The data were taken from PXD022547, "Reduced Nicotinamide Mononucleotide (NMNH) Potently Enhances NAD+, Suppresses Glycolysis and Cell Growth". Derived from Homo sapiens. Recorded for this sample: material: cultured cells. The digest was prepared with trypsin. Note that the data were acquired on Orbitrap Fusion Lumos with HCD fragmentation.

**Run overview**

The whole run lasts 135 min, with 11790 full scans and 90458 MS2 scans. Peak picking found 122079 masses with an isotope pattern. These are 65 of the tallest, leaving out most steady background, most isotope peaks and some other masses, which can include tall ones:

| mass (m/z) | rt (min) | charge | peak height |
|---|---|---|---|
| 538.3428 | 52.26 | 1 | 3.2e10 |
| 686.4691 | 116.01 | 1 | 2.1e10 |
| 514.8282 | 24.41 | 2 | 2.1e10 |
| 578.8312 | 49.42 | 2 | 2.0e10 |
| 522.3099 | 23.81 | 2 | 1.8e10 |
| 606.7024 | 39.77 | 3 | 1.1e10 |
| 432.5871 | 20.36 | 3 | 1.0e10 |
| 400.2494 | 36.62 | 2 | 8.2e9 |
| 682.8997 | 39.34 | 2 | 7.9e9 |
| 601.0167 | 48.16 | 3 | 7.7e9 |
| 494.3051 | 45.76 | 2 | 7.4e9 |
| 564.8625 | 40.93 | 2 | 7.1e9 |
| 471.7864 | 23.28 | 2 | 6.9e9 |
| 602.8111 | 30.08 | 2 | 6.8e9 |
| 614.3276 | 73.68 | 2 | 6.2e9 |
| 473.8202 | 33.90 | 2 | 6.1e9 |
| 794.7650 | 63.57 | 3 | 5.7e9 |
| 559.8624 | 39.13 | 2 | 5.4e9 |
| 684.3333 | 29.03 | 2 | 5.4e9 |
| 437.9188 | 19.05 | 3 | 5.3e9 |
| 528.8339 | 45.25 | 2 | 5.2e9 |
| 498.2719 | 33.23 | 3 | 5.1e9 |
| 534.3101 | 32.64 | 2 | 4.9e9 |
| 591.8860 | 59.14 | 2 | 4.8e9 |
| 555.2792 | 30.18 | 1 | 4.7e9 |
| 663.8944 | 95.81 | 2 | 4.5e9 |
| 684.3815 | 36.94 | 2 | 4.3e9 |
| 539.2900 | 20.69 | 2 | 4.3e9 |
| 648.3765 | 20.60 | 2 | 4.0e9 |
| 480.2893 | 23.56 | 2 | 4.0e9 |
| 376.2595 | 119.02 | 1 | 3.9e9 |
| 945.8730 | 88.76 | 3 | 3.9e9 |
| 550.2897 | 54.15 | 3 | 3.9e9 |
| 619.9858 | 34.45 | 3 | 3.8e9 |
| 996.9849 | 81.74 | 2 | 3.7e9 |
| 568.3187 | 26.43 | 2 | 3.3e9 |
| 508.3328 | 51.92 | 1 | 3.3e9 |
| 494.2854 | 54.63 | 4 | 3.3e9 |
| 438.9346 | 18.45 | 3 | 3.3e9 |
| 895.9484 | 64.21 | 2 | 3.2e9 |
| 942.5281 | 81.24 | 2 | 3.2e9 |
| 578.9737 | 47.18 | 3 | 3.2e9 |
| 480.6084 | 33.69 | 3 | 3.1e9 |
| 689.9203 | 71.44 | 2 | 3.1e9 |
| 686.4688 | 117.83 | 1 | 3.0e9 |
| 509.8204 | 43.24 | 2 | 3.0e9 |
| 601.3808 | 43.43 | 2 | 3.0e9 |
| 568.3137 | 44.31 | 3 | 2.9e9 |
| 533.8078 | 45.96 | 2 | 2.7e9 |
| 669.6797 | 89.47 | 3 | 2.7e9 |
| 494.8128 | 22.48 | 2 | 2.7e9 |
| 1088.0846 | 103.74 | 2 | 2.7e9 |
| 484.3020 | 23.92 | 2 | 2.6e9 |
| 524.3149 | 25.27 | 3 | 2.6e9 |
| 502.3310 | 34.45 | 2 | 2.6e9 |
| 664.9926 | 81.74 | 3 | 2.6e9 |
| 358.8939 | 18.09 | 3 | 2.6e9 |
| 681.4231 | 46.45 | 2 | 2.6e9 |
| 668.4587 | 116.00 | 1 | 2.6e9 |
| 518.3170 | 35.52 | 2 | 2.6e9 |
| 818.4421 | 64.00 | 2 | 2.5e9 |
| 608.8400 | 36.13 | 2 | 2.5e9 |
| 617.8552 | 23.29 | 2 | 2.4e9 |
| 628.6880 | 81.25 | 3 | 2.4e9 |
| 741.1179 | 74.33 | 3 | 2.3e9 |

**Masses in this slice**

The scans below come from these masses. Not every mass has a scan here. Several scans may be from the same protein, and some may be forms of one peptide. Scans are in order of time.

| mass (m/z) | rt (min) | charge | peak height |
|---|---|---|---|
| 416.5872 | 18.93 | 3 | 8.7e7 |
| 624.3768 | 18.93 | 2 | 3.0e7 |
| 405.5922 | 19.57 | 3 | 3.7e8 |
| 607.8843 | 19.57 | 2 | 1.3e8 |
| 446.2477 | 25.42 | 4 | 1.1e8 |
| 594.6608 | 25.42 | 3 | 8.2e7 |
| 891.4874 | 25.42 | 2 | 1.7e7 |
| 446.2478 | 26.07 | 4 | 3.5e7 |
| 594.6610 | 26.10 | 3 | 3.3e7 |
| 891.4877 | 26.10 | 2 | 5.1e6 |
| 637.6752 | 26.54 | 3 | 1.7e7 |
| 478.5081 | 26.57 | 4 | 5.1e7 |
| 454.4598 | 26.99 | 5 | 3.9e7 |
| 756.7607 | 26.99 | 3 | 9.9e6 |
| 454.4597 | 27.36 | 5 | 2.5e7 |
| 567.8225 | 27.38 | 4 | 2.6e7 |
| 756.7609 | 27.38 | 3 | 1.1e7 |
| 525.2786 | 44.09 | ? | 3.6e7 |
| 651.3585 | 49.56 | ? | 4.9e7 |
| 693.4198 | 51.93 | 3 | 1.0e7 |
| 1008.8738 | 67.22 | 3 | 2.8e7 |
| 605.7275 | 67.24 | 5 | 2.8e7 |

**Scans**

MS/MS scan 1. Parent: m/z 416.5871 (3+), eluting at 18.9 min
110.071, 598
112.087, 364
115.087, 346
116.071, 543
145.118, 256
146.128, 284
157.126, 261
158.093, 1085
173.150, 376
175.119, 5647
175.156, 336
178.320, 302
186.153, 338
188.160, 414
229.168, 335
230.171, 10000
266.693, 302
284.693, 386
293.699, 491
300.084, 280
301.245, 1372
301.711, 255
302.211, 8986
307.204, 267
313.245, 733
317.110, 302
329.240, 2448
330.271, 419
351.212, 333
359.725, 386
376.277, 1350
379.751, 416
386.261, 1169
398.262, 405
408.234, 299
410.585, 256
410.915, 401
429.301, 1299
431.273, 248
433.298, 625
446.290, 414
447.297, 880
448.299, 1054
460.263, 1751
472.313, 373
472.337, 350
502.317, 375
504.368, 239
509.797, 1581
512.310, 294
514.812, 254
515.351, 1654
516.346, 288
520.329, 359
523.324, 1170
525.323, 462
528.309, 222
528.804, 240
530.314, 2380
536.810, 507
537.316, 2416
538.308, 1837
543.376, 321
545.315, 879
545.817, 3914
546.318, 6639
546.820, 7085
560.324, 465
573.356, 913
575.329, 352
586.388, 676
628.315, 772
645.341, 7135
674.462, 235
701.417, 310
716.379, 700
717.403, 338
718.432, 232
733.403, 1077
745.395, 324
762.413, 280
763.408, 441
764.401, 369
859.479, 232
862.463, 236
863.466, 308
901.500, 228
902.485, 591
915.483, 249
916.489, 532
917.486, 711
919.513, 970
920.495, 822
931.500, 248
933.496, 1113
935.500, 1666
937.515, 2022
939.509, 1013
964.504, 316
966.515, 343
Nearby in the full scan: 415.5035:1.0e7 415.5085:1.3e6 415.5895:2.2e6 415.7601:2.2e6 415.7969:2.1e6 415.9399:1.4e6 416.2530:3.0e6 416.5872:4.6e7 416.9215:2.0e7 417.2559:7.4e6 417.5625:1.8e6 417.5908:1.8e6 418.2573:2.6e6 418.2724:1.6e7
Fragment annotation:
- 175.119: y1 +R
- 266.693: y2++ +K[+229.1629]
- 302.211: y3++ +A
- 359.725: y4++ +D
- 919.513: y6 +SN
- 460.263: y6++
- 329.240: b1 +[+229.1629]-V
- 530.314: b3 +SN
- 645.341: b4 +D
- 716.379: b5 +A
- 158.093: y1-NH3
- 515.351: y2-NH3
- 586.388: y3-NH3
- 293.699: y3-NH3++
- 701.417: y4-NH3
- 351.212: y4-NH3++
- 408.234: y5-NH3++
- 901.500: y6-H2O
- 902.485: y6-NH3
- 398.262: b2-H2O
- 628.315: b4-NH3
- 528.804: b6-NH3++
- 301.245: a1
- 502.317: a3
- 410.585: prec-H2O+++
- 410.915: prec-NH3+++
- 317.110: internal SND
- 112.087: immonium R-NH3
- 230.171: whole tag
Candidate peptides:
- [+229.1629]-VSNDAK[+229.1629]R (0.99)
Protein: Protein disulfide-isomerase A4 (PDIA4, P13667)

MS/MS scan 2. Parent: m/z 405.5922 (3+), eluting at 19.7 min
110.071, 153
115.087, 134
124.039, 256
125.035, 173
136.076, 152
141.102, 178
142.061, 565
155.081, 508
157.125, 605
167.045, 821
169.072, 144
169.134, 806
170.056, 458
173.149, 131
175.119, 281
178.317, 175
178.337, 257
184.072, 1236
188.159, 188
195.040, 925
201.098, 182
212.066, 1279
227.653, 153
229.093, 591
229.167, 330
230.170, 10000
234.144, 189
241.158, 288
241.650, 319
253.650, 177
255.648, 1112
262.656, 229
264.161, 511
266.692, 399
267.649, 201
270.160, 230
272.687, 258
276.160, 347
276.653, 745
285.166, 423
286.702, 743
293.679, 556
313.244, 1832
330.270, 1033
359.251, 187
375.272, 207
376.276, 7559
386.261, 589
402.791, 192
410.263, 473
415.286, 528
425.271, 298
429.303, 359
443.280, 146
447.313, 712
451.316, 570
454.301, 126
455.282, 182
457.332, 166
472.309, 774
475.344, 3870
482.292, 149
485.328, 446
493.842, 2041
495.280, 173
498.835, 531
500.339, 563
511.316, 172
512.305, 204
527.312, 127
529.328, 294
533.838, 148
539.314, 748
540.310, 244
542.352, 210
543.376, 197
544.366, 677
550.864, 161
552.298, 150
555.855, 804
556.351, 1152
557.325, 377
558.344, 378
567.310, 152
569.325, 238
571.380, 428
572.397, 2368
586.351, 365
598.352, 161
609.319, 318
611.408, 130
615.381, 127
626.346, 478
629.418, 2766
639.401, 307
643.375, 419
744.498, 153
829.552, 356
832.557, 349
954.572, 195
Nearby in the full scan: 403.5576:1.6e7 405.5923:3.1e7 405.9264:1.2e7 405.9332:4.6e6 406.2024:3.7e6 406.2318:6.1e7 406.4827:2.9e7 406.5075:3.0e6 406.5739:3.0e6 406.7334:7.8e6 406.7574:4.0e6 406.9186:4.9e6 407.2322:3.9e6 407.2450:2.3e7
Fragment annotation:
- 376.276: y1 +K[+229.1629]
- 475.344: y2 +V
- 572.397: y3 +P
- 286.702: y3++
- 629.418: y4 +G
- 493.842: y5++ +K[+229.1629]
- 550.864: y6++ +N
- 229.093: b2 +NN
- 586.351: b3 +K[+229.1629]
- 293.679: b3++
- 643.375: b4 +G
- 359.251: y1-NH3
- 457.332: y2-H2O
- 611.408: y4-H2O
- 485.328: y5-NH3++
- 542.352: y6-NH3++
- 212.066: b2-NH3
- 569.325: b3-NH3
- 285.166: b3-NH3++
- 626.346: b4-NH3
- 201.098: a2
- 615.381: a4
- 529.328: internal NK[+229.1629]G
- 230.170: whole tag
Candidate peptides:
- NNK[+229.1629]GPVK[+229.1629] (0.99)
Protein: Protein disulfide-isomerase A4 (PDIA4, P13667)

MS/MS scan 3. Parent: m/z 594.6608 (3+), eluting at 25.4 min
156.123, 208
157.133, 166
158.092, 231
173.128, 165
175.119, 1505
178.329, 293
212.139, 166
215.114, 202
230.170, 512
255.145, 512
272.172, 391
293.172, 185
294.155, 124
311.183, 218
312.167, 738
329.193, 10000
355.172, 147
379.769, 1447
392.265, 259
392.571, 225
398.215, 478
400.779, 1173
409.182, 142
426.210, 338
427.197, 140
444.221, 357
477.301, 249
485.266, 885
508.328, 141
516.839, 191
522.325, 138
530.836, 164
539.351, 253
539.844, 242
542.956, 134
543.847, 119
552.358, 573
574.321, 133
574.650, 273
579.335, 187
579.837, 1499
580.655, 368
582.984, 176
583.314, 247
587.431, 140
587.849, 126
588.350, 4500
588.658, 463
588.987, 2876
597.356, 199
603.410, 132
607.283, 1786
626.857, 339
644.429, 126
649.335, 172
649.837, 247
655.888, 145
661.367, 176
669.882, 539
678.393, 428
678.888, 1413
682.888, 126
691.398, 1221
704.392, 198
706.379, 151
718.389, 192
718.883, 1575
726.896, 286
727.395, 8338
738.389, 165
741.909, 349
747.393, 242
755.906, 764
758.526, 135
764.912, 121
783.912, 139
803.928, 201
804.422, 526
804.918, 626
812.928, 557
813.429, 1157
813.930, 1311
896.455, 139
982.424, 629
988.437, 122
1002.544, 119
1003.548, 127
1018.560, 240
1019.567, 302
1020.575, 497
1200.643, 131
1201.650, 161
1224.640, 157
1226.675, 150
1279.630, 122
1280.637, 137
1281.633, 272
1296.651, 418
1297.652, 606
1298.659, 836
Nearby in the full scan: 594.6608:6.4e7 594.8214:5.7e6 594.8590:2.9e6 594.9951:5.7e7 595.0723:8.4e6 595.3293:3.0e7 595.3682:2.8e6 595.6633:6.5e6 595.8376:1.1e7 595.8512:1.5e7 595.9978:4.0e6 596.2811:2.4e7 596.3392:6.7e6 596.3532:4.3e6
Fragment annotation:
- 175.119: y1 +R
- 272.172: y2 +P
- 329.193: y3 +G
- 444.221: y4 +N[+0.9840]
- 607.283: y5 +Y
- 982.424: y8 +PYD
- 587.431: b1 +[+229.1629]-K[+229.1629]
- 400.779: b3++ +GR
- 530.836: b5++ +PY
- 588.350: b6++ +D
- 669.882: b7++ +Y
- 727.395: b8++ +N[+0.9840]
- 755.906: b9++ +G
- 158.092: y1-NH3
- 255.145: y2-NH3
- 311.183: y3-H2O
- 312.167: y3-NH3
- 426.210: y4-H2O
- 427.197: y4-NH3
- 392.265: b3-NH3++
- 522.325: b5-NH3++
- 579.837: b6-NH3++
- 661.367: b7-NH3++
- 718.389: b8-H2O++
- 718.883: b8-NH3++
- 747.393: b9-NH3++
- 588.658: prec-H2O+++
- 588.987: prec-NH3+++
- 230.170: whole tag
Candidate peptides:
- [+229.1629]-K[+229.1629]GRPYDYN[+0.9840]GPR (0.99)
Protein: Protein disulfide-isomerase A4 (PDIA4, P13667)

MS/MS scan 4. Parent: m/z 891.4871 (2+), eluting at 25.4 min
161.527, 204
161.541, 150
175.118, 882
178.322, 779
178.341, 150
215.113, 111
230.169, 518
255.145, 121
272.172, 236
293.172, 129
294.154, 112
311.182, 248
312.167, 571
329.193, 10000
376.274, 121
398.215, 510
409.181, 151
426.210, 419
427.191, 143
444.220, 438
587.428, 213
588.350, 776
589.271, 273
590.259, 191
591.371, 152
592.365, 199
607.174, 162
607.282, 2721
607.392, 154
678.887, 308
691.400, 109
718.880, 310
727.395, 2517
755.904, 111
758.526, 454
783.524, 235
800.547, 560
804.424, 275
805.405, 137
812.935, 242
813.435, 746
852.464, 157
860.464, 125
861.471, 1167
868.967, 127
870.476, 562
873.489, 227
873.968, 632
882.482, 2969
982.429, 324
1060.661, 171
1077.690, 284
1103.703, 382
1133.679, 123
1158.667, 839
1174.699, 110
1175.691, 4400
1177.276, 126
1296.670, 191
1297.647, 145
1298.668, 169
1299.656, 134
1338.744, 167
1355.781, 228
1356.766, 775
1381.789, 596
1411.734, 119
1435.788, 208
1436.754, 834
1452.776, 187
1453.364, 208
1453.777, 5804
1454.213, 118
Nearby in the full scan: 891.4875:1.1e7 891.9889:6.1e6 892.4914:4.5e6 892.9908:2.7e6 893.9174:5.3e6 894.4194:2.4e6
The same neutral mass as scan 3, in a different charge state and at about the same time. The peaks in common include that scan's b8++, b9++, y1, y2, y3, y4, y5 and y8.
Fragment annotation:
- 175.118: y1 +R
- 272.172: y2 +P
- 329.193: y3 +G
- 444.220: y4 +N[+0.9840]
- 607.282: y5 +Y
- 982.429: y8 +PYD
- 587.428: b1 +[+229.1629]-K[+229.1629]
- 800.547: b3 +GR
- 1060.661: b5 +PY
- 1175.691: b6 +D
- 588.350: b6++
- 1338.744: b7 +Y
- 1453.777: b8 +N[+0.9840]
- 727.395: b8++
- 755.904: b9++ +G
- 804.424: b10++ +P
- 255.145: y2-NH3
- 311.182: y3-H2O
- 312.167: y3-NH3
- 426.210: y4-H2O
- 427.191: y4-NH3
- 590.259: y5-NH3
- 589.271: y10-H2O++
- 783.524: b3-NH3
- 1158.667: b6-NH3
- 1435.788: b8-H2O
- 1436.754: b8-NH3
- 718.880: b8-NH3++
- 882.482: prec-H2O++
- 230.169: whole tag
Candidate peptides:
- [+229.1629]-K[+229.1629]GRPYDYN[+0.9840]GPR (0.99)
Protein: Protein disulfide-isomerase A4 (PDIA4, P13667)

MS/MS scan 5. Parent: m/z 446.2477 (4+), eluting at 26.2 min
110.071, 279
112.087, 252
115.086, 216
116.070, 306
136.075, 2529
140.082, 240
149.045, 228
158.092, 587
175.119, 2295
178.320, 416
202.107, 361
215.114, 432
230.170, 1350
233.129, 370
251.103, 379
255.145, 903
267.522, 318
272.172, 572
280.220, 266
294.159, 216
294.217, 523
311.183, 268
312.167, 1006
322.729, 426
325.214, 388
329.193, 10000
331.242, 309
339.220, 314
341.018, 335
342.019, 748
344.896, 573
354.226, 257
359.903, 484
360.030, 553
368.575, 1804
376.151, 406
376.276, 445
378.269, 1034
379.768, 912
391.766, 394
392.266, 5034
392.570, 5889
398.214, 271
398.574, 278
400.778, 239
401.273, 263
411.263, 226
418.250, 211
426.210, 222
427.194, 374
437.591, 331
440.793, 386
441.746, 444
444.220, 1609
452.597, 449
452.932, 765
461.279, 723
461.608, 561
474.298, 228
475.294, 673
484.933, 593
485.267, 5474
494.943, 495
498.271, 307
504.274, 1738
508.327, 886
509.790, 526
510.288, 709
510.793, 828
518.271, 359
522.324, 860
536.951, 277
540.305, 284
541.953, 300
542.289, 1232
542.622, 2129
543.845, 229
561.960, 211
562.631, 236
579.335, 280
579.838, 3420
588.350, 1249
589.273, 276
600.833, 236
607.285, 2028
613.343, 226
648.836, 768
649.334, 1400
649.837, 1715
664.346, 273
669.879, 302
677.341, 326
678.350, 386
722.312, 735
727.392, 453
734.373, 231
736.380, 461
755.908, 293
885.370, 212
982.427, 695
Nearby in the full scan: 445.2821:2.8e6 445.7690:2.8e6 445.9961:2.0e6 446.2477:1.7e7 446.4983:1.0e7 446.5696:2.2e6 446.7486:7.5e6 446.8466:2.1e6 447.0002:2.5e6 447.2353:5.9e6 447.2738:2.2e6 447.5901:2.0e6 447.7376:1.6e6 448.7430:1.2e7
Same neutral mass as scan 3, at another charge. Shared peaks include scan 3's b8++, b9++, y1, y2, y3, y4, y5 and y8.
Fragment annotation:
- 175.119: y1 +R
- 272.172: y2 +P
- 329.193: y3 +G
- 444.220: y4 +N[+0.9840]
- 607.285: y5 +Y
- 722.312: y6 +D
- 885.370: y7 +Y
- 982.427: y8 +P
- 294.217: b1++ +[+229.1629]-K[+229.1629]
- 322.729: b2++ +G
- 400.778: b3++ +R
- 267.522: b3+++
- 354.226: b5+++ +PY
- 588.350: b6++ +D
- 392.570: b6+++
- 669.879: b7++ +Y
- 727.392: b8++ +N[+0.9840]
- 485.267: b8+++
- 755.908: b9++ +G
- 504.274: b9+++
- 158.092: y1-NH3
- 255.145: y2-NH3
- 311.183: y3-H2O
- 312.167: y3-NH3
- 426.210: y4-H2O
- 427.194: y4-NH3
- 589.273: y10-H2O++
- 392.266: b3-NH3++
- 440.793: b4-NH3++
- 522.324: b5-NH3++
- 579.838: b6-NH3++
- 441.746: prec-H2O++++
- 376.151: internal PYD
- 112.087: immonium R-NH3
- 136.075: immonium Y
- 230.170: whole tag
Candidate peptides:
- [+229.1629]-K[+229.1629]GRPYDYN[+0.9840]GPR (0.99)
Protein: Protein disulfide-isomerase A4 (PDIA4, P13667)

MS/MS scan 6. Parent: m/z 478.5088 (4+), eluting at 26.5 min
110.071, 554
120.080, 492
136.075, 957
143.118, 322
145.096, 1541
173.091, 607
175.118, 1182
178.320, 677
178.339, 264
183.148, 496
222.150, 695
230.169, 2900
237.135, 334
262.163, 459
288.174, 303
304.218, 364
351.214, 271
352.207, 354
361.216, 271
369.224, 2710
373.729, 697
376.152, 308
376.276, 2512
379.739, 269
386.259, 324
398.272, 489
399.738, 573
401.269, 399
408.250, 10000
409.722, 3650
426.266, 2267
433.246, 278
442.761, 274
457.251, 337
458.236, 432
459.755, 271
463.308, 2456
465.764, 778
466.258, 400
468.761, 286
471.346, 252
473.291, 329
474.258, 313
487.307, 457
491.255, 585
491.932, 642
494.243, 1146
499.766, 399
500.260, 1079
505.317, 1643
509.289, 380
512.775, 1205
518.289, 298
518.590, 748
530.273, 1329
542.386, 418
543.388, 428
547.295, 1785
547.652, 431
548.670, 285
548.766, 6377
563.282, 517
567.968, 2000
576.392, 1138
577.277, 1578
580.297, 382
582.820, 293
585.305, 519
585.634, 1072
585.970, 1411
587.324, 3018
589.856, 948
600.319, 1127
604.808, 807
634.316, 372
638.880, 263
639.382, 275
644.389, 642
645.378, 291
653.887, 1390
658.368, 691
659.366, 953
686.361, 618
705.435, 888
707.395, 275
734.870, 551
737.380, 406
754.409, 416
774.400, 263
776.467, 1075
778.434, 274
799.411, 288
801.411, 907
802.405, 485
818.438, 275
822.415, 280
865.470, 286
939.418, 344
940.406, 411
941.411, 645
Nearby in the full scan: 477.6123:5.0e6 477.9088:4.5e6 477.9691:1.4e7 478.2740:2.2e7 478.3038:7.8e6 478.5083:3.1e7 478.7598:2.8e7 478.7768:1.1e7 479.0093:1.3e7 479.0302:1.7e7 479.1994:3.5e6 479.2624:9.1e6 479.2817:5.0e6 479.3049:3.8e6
Fragment annotation:
- 376.276: y1 +K[+229.1629]
- 505.317: y2 +E
- 379.739: y4++ +PR
- 408.250: y5++ +G
- 465.764: y6++ +N[+0.9840]
- 547.295: y7++ +Y
- 604.808: y8++ +D
- 734.870: y10++ +PY
- 222.150: b2++ +[+229.1629]-GR
- 352.207: b4++ +PY
- 818.438: b5 +D
- 409.722: b5++
- 491.255: b6++ +Y
- 548.766: b7++ +N[+0.9840]
- 577.277: b8++ +G
- 487.307: y2-H2O
- 644.389: y3-NH3
- 399.738: y5-NH3++
- 457.251: y6-NH3++
- 426.266: b2-NH3
- 262.163: b3-NH3++
- 801.411: b5-NH3
- 376.152: internal PYD
- 136.075: immonium Y
- 230.169: whole tag
Candidate peptides:
- [+229.1629]-GRPYDYN[+0.9840]GPREK[+229.1629] (0.99)
Protein: Protein disulfide-isomerase A4 (PDIA4, P13667)

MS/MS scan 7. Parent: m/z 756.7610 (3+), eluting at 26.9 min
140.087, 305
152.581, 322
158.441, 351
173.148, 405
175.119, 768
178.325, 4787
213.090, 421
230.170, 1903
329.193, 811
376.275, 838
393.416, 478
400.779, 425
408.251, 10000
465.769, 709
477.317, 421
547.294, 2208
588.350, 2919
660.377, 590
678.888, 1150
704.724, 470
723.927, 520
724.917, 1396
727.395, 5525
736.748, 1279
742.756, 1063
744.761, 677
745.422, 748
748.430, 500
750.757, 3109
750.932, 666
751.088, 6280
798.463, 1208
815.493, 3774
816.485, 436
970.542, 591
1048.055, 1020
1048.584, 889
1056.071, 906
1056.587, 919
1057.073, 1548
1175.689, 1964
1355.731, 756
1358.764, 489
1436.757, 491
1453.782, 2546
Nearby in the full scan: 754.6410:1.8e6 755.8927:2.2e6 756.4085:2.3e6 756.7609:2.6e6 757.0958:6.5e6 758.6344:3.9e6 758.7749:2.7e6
Against scan 6, this peptide measures about 357.26 Da heavier. Recurring here: that scan's y1, y5++, y6++ and y7++. Moved by the same mass, divided by the ion's charge: that scan's b2++ to 400.779 (b3++ here), b5 to 1175.689 (b6 here), b5++ to 588.350 (b6++ here), b7++ to 727.395 (b8++ here).
Fragment annotation:
- 376.275: y1 +K[+229.1629]
- 815.493: y5
- 408.251: y5++
- 465.769: y6++ +N[+0.9840]
- 547.294: y7++ +Y
- 400.779: b3++ +[+229.1629]-K[+229.1629]GR
- 1175.689: b6 +PYD
- 588.350: b6++
- 1453.782: b8 +YN[+0.9840]
- 727.395: b8++
- 798.463: y5-NH3
- 1436.757: b8-NH3
- 750.757: prec-H2O+++
- 751.088: prec-NH3+++
- 230.170: whole tag
Candidate peptides:
- [+229.1629]-K[+229.1629]GRPYDYN[+0.9840]GPREK[+229.1629] (0.85)
Protein: Protein disulfide-isomerase A4 (PDIA4, P13667)

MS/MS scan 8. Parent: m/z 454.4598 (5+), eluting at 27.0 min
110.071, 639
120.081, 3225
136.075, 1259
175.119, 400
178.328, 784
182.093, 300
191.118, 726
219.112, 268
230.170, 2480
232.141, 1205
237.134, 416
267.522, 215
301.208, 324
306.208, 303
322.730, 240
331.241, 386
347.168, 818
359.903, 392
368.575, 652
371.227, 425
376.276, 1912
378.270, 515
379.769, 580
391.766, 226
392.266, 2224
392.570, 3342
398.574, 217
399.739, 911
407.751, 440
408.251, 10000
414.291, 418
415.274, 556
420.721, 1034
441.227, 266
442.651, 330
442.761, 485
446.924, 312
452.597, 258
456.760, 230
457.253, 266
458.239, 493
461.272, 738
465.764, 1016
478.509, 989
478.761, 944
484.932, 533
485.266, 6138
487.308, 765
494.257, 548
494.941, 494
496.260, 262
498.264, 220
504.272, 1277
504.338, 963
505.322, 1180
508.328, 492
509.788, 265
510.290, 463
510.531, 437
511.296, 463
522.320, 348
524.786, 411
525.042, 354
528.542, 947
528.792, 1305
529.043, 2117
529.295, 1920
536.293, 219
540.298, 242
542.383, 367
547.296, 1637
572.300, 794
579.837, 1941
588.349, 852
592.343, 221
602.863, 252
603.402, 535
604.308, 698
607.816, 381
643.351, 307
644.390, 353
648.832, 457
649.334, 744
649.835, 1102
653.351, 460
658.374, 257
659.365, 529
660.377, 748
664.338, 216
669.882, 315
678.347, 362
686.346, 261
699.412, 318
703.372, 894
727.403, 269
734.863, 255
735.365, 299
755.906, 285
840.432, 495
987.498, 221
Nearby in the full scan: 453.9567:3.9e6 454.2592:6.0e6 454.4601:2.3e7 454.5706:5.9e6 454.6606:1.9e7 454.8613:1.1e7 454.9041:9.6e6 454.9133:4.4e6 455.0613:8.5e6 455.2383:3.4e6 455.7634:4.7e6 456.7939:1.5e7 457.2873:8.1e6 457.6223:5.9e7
The same neutral mass as scan 7, at another charge and at about the same time. Shared peaks include that scan's b6++, b8++, y1, y5++, y6++ and y7++.
Fragment annotation:
- 376.276: y1 +K[+229.1629]
- 505.322: y2 +E
- 408.251: y5++ +GPR
- 465.764: y6++ +N[+0.9840]
- 547.296: y7++ +Y
- 686.346: y9++ +YD
- 734.863: y10++ +P
- 322.730: b2++ +[+229.1629]-K[+229.1629]G
- 267.522: b3+++ +R
- 588.349: b6++ +PYD
- 392.570: b6+++
- 669.882: b7++ +Y
- 446.924: b7+++
- 727.403: b8++ +N[+0.9840]
- 485.266: b8+++
- 755.906: b9++ +G
- 504.272: b9+++
- 487.308: y2-H2O
- 644.390: y3-NH3
- 371.227: y4-NH3++
- 399.739: y5-NH3++
- 456.760: y6-H2O++
- 457.253: y6-NH3++
- 392.266: b3-NH3++
- 522.320: b5-NH3++
- 579.837: b6-NH3++
- 136.075: immonium Y
- 230.170: whole tag
- 735.365: y10++ iso1
Candidate peptides:
- [+229.1629]-K[+229.1629]GRPYDYN[+0.9840]GPREK[+229.1629] (0.99)
Protein: Protein disulfide-isomerase A4 (PDIA4, P13667)

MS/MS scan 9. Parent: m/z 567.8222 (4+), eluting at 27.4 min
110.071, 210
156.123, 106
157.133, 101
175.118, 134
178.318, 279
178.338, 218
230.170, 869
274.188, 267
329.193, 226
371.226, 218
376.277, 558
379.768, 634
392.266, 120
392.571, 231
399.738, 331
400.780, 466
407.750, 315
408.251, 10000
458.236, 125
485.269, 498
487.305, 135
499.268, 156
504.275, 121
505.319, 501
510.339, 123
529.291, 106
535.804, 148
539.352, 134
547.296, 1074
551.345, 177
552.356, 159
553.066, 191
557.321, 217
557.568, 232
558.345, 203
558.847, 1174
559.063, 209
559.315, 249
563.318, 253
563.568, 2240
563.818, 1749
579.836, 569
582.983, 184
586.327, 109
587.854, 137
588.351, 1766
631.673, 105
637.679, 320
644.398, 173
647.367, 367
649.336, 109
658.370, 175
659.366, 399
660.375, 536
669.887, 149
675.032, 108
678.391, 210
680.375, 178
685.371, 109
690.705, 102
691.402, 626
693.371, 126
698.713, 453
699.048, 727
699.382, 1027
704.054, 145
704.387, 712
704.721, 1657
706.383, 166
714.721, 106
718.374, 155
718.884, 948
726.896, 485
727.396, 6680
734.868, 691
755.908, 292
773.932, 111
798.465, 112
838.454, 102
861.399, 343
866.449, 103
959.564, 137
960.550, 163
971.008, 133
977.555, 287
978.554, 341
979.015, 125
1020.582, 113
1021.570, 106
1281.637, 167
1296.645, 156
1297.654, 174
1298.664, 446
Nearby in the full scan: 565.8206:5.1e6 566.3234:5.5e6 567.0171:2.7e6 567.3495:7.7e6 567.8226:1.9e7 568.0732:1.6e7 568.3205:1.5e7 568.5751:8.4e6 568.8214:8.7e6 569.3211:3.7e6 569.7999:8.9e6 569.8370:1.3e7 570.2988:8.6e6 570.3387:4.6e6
Same neutral mass as scan 7, in a different charge state and at about the same time. Recurring here: scan 7's b3++, b6++, b8++, y1, y5++ and y7++.
Fragment annotation:
- 376.277: y1 +K[+229.1629]
- 505.319: y2 +E
- 408.251: y5++ +GPR
- 547.296: y7++ +YN[+0.9840]
- 734.868: y10++ +PYD
- 400.780: b3++ +[+229.1629]-K[+229.1629]GR
- 588.351: b6++ +PYD
- 392.571: b6+++
- 669.887: b7++ +Y
- 727.396: b8++ +N[+0.9840]
- 485.269: b8+++
- 755.908: b9++ +G
- 504.275: b9+++
- 631.673: b12+++ +PRE
- 487.305: y2-H2O
- 644.398: y3-NH3
- 371.226: y4-NH3++
- 798.465: y5-NH3
- 399.738: y5-NH3++
- 392.266: b3-NH3++
- 579.836: b6-NH3++
- 718.884: b8-NH3++
- 563.318: prec-H2O++++
- 563.568: prec-NH3++++
- 230.170: whole tag
- 563.818: prec-NH3++++ iso1
Candidate peptides:
- [+229.1629]-K[+229.1629]GRPYDYN[+0.9840]GPREK[+229.1629] (0.99)
Protein: Protein disulfide-isomerase A4 (PDIA4, P13667)

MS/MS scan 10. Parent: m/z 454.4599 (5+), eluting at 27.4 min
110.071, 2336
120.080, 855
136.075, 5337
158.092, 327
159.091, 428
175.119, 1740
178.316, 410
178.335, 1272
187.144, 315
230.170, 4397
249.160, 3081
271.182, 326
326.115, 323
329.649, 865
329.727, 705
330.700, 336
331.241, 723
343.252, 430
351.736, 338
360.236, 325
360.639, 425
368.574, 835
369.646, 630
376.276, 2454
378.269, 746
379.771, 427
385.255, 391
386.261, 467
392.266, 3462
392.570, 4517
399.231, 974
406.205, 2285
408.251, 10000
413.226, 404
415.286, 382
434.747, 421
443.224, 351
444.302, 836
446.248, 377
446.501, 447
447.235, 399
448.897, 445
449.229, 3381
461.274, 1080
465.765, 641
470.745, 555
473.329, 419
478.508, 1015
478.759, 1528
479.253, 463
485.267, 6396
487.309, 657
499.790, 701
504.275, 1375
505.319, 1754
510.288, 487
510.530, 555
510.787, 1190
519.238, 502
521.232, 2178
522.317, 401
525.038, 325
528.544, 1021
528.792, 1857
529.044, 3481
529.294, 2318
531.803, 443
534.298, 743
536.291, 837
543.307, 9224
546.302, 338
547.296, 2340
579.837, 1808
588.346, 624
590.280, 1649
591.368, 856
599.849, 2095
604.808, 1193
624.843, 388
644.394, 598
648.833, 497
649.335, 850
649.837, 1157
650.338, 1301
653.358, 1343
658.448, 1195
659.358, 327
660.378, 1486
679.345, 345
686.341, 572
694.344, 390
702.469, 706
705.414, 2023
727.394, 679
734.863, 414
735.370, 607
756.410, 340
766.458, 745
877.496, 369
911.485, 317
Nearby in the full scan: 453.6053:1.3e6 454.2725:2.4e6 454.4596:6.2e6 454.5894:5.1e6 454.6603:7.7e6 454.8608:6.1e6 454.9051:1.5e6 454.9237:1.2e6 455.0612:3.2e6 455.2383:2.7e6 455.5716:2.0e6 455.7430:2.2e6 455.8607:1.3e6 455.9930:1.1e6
Same precursor as scan 8 and at about the same time. Recurring here: that scan's b9+++, y1, y2, y5++, y6++, y7++, y9++ and y10++.
Fragment annotation:
- 376.276: y1 +K[+229.1629]
- 505.319: y2 +E
- 408.251: y5++ +GPR
- 465.765: y6++ +N[+0.9840]
- 547.296: y7++ +Y
- 604.808: y8++ +D
- 686.341: y9++ +Y
- 734.863: y10++ +P
- 588.346: b6++
- 392.570: b6+++
- 727.394: b8++ +YN[+0.9840]
- 485.267: b8+++
- 504.275: b9+++ +G
- 487.309: y2-H2O
- 644.394: y3-NH3
- 392.266: b3-NH3++
- 579.837: b6-NH3++
- 136.075: immonium Y
- 230.170: whole tag
- 735.370: y10++ iso1
Candidate peptides:
- [+229.1629]-K[+229.1629]GRPYDYN[+0.9840]GPREK[+229.1629] (0.99)
Protein: Protein disulfide-isomerase A4 (PDIA4, P13667)

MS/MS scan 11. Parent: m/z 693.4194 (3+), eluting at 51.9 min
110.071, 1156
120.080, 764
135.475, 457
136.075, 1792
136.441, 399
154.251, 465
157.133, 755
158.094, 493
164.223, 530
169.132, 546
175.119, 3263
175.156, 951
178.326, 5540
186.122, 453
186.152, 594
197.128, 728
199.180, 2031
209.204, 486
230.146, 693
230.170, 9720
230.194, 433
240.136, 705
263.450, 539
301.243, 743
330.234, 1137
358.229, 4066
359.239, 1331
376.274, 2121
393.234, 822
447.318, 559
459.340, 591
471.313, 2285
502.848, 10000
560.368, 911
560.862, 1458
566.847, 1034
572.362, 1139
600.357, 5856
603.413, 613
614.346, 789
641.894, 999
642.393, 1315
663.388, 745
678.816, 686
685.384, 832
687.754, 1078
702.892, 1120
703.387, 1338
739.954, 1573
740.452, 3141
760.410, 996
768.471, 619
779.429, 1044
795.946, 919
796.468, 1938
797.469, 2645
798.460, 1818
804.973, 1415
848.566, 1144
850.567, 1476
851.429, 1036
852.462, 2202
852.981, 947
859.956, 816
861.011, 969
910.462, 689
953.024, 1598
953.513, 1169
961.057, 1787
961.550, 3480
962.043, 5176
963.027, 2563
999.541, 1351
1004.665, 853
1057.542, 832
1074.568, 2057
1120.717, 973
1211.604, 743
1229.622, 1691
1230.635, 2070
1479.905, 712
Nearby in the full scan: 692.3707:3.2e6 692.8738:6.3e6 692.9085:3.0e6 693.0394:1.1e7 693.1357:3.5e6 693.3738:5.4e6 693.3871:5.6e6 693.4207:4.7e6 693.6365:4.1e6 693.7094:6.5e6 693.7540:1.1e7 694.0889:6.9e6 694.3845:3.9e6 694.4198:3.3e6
Fragment annotation:
- 376.274: y1 +K[+229.1629]
- 502.848: y5++
- 560.368: y6++ +N[+0.9840]
- 641.894: y7++ +Y
- 739.954: y9++ +PV
- 861.011: y11++ +LE
- 358.229: b1 +[+229.1629]-Q
- 471.313: b2 +L
- 600.357: b3 +E
- 796.468: b5 +PV
- 1074.568: b7 +YN[+0.9840]
- 1057.542: b7-NH3
- 330.234: a1
- 572.362: a3
- 687.754: prec-NH3+++
- 136.075: immonium Y
- 230.170: whole tag
- 642.393: y7++ iso1
Candidate peptides:
- [+229.1629]-QLEPVYN[+0.9840]SLAK[+229.1629]K[+229.1629] (0.98)
Protein: Protein disulfide-isomerase A4 (PDIA4, P13667)

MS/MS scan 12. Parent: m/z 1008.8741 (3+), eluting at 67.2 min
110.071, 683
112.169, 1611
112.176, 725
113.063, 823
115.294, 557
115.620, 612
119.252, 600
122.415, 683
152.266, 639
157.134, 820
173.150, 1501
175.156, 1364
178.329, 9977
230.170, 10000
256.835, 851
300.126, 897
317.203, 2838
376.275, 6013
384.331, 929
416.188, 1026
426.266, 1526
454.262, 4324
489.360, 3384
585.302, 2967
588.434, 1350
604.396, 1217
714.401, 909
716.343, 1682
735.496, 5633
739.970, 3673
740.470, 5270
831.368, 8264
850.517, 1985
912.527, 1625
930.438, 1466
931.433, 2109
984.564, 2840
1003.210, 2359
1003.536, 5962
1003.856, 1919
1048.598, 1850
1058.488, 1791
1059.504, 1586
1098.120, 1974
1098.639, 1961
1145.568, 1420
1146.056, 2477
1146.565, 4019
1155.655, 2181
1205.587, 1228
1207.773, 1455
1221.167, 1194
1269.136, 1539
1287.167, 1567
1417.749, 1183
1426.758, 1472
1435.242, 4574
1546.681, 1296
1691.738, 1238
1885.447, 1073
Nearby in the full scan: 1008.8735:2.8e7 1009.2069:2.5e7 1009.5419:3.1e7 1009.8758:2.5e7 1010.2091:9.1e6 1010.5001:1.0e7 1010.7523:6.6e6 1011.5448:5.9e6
Fragment annotation:
- 376.275: y1 +K[+229.1629]
- 489.360: y2 +L
- 588.434: y3 +V
- 735.496: y4 +F
- 850.517: y5 +D
- 1207.773: y6 +K[+229.1629]
- 604.396: y6++
- 739.970: y9++ +SAI
- 317.203: b1 +[+229.1629]-S
- 454.262: b2 +H
- 585.302: b3 +M
- 716.343: b4 +M
- 831.368: b5 +D
- 416.188: b5++
- 930.438: b6 +V
- 1058.488: b7 +Q
- 1546.681: b12
- 1145.568: b17++
- 426.266: a2
- 1003.210: prec-NH3+++
- 110.071: immonium H
- 230.170: whole tag
- 740.470: y9++ iso1
- 1003.536: prec-NH3+++ iso1
Candidate peptides:
- [+229.1629]-SHMMDVQGSTQDSAIK[+229.1629]DFVLK[+229.1629] (0.99)
Protein: Protein disulfide-isomerase A4 (PDIA4, P13667)

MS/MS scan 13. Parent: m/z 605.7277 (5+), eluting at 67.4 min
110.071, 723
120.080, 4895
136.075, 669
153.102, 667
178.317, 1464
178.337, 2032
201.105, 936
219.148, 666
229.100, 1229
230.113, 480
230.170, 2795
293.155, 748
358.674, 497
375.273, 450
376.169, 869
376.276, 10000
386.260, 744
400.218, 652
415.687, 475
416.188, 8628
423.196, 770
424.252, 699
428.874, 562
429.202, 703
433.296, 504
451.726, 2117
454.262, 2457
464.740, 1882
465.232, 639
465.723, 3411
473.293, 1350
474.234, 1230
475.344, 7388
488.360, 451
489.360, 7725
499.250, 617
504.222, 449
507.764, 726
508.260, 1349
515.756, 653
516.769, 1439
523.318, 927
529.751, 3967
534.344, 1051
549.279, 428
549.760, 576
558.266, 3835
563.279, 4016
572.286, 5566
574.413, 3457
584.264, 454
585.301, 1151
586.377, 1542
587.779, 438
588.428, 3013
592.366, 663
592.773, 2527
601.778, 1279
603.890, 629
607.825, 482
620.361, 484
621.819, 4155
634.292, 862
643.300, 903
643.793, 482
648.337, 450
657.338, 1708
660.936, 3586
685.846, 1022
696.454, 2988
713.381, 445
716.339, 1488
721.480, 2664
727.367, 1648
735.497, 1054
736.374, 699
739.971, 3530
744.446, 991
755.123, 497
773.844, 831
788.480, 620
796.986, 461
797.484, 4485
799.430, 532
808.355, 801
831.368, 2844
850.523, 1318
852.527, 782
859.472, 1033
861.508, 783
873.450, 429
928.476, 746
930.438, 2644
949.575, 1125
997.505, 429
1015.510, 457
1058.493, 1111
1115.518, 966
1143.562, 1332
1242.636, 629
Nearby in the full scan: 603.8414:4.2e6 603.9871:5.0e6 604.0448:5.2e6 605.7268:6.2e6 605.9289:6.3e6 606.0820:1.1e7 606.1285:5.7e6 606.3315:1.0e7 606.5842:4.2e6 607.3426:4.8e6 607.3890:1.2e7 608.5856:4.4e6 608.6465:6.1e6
The same neutral mass as scan 12, at another charge and at about the same time. Shared peaks include scan 12's b6, b7, y1, y2, y3, y4, y5 and y9++.
Fragment annotation:
- 376.276: y1 +K[+229.1629]
- 489.360: y2 +L
- 588.428: y3 +V
- 735.497: y4 +F
- 850.523: y5 +D
- 660.936: y7++ +IK[+229.1629]
- 696.454: y8++ +A
- 739.971: y9++ +S
- 797.484: y10++ +D
- 861.508: y11++ +Q
- 454.262: b2 +[+229.1629]-SH
- 585.301: b3 +M
- 293.155: b3++
- 716.339: b4 +M
- 358.674: b4++
- 831.368: b5 +D
- 416.188: b5++
- 930.438: b6 +V
- 465.723: b6++
- 1058.493: b7 +Q
- 529.751: b7++
- 1115.518: b8 +G
- 558.266: b8++
- 601.778: b9++ +S
- 773.844: b12++ +TQD
- 788.480: y10-H2O++
- 592.773: b9-H2O++
- 643.300: b10-H2O++
- 643.793: b10-NH3++
- 808.355: b13-H2O++
- 230.113: internal TQ
- 473.293: internal K[+229.1629]D
- 586.377: internal IK[+229.1629]D
- 620.361: internal K[+229.1629]DF
- 110.071: immonium H
- 120.080: immonium F
- 230.170: whole tag
Candidate peptides:
- [+229.1629]-SHMMDVQGSTQDSAIK[+229.1629]DFVLK[+229.1629] (0.99)
Protein: Protein disulfide-isomerase A4 (PDIA4, P13667)
Another precursor seems to contribute: [+229.1629]-GHVFEESQVAGTPMFVVK[+229.1629]/4 at m/z 605.83, with b2 424.252, y2 475.344, b3 523.318, y3 574.413, y4 721.480, b5 799.430, y5 852.527, b6 928.476, y6 949.575, b7 1015.510, b8 1143.562, b9 1242.636

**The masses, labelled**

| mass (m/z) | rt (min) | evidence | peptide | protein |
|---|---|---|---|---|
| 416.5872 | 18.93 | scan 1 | [+229.1629]-VSNDAK[+229.1629]R | PDIA4 |
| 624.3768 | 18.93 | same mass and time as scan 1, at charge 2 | [+229.1629]-VSNDAK[+229.1629]R | PDIA4 |
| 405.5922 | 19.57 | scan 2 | NNK[+229.1629]GPVK[+229.1629] | PDIA4 |
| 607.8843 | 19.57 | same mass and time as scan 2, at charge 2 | NNK[+229.1629]GPVK[+229.1629] | PDIA4 |
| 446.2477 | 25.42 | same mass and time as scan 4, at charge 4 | [+229.1629]-K[+229.1629]GRPYDYN[+0.9840]GPR | PDIA4 |
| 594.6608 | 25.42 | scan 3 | [+229.1629]-K[+229.1629]GRPYDYN[+0.9840]GPR | PDIA4 |
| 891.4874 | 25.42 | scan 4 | [+229.1629]-K[+229.1629]GRPYDYN[+0.9840]GPR | PDIA4 |
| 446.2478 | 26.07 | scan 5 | [+229.1629]-K[+229.1629]GRPYDYN[+0.9840]GPR | PDIA4 |
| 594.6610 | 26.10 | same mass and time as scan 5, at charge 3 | [+229.1629]-K[+229.1629]GRPYDYN[+0.9840]GPR | PDIA4 |
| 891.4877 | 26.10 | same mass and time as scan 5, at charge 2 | [+229.1629]-K[+229.1629]GRPYDYN[+0.9840]GPR | PDIA4 |
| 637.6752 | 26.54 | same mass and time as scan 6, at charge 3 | [+229.1629]-GRPYDYN[+0.9840]GPREK[+229.1629] | PDIA4 |
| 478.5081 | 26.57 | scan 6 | [+229.1629]-GRPYDYN[+0.9840]GPREK[+229.1629] | PDIA4 |
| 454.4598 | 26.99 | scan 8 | [+229.1629]-K[+229.1629]GRPYDYN[+0.9840]GPREK[+229.1629] | PDIA4 |
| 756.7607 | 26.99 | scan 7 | [+229.1629]-K[+229.1629]GRPYDYN[+0.9840]GPREK[+229.1629] | PDIA4 |
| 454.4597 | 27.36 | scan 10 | [+229.1629]-K[+229.1629]GRPYDYN[+0.9840]GPREK[+229.1629] | PDIA4 |
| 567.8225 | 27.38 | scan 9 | [+229.1629]-K[+229.1629]GRPYDYN[+0.9840]GPREK[+229.1629] | PDIA4 |
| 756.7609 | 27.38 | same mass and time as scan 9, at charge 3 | [+229.1629]-K[+229.1629]GRPYDYN[+0.9840]GPREK[+229.1629] | PDIA4 |
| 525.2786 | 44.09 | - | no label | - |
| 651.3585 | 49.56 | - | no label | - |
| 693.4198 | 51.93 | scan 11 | [+229.1629]-QLEPVYN[+0.9840]SLAK[+229.1629]K[+229.1629] | PDIA4 |
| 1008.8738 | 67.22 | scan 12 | [+229.1629]-SHMMDVQGSTQDSAIK[+229.1629]DFVLK[+229.1629] | PDIA4 |
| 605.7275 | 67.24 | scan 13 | [+229.1629]-SHMMDVQGSTQDSAIK[+229.1629]DFVLK[+229.1629] | PDIA4 |

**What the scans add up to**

- Scans 1, 2, 3, 4, 5, 6, 7, 8, 9, 10, 11, 12 and 13: 7 peptides of Protein disulfide-isomerase A4 (PDIA4, P13667). These scans cover residues 260-272, 371-391, 402-408, 522-528 and 560-571 of its 645 residues.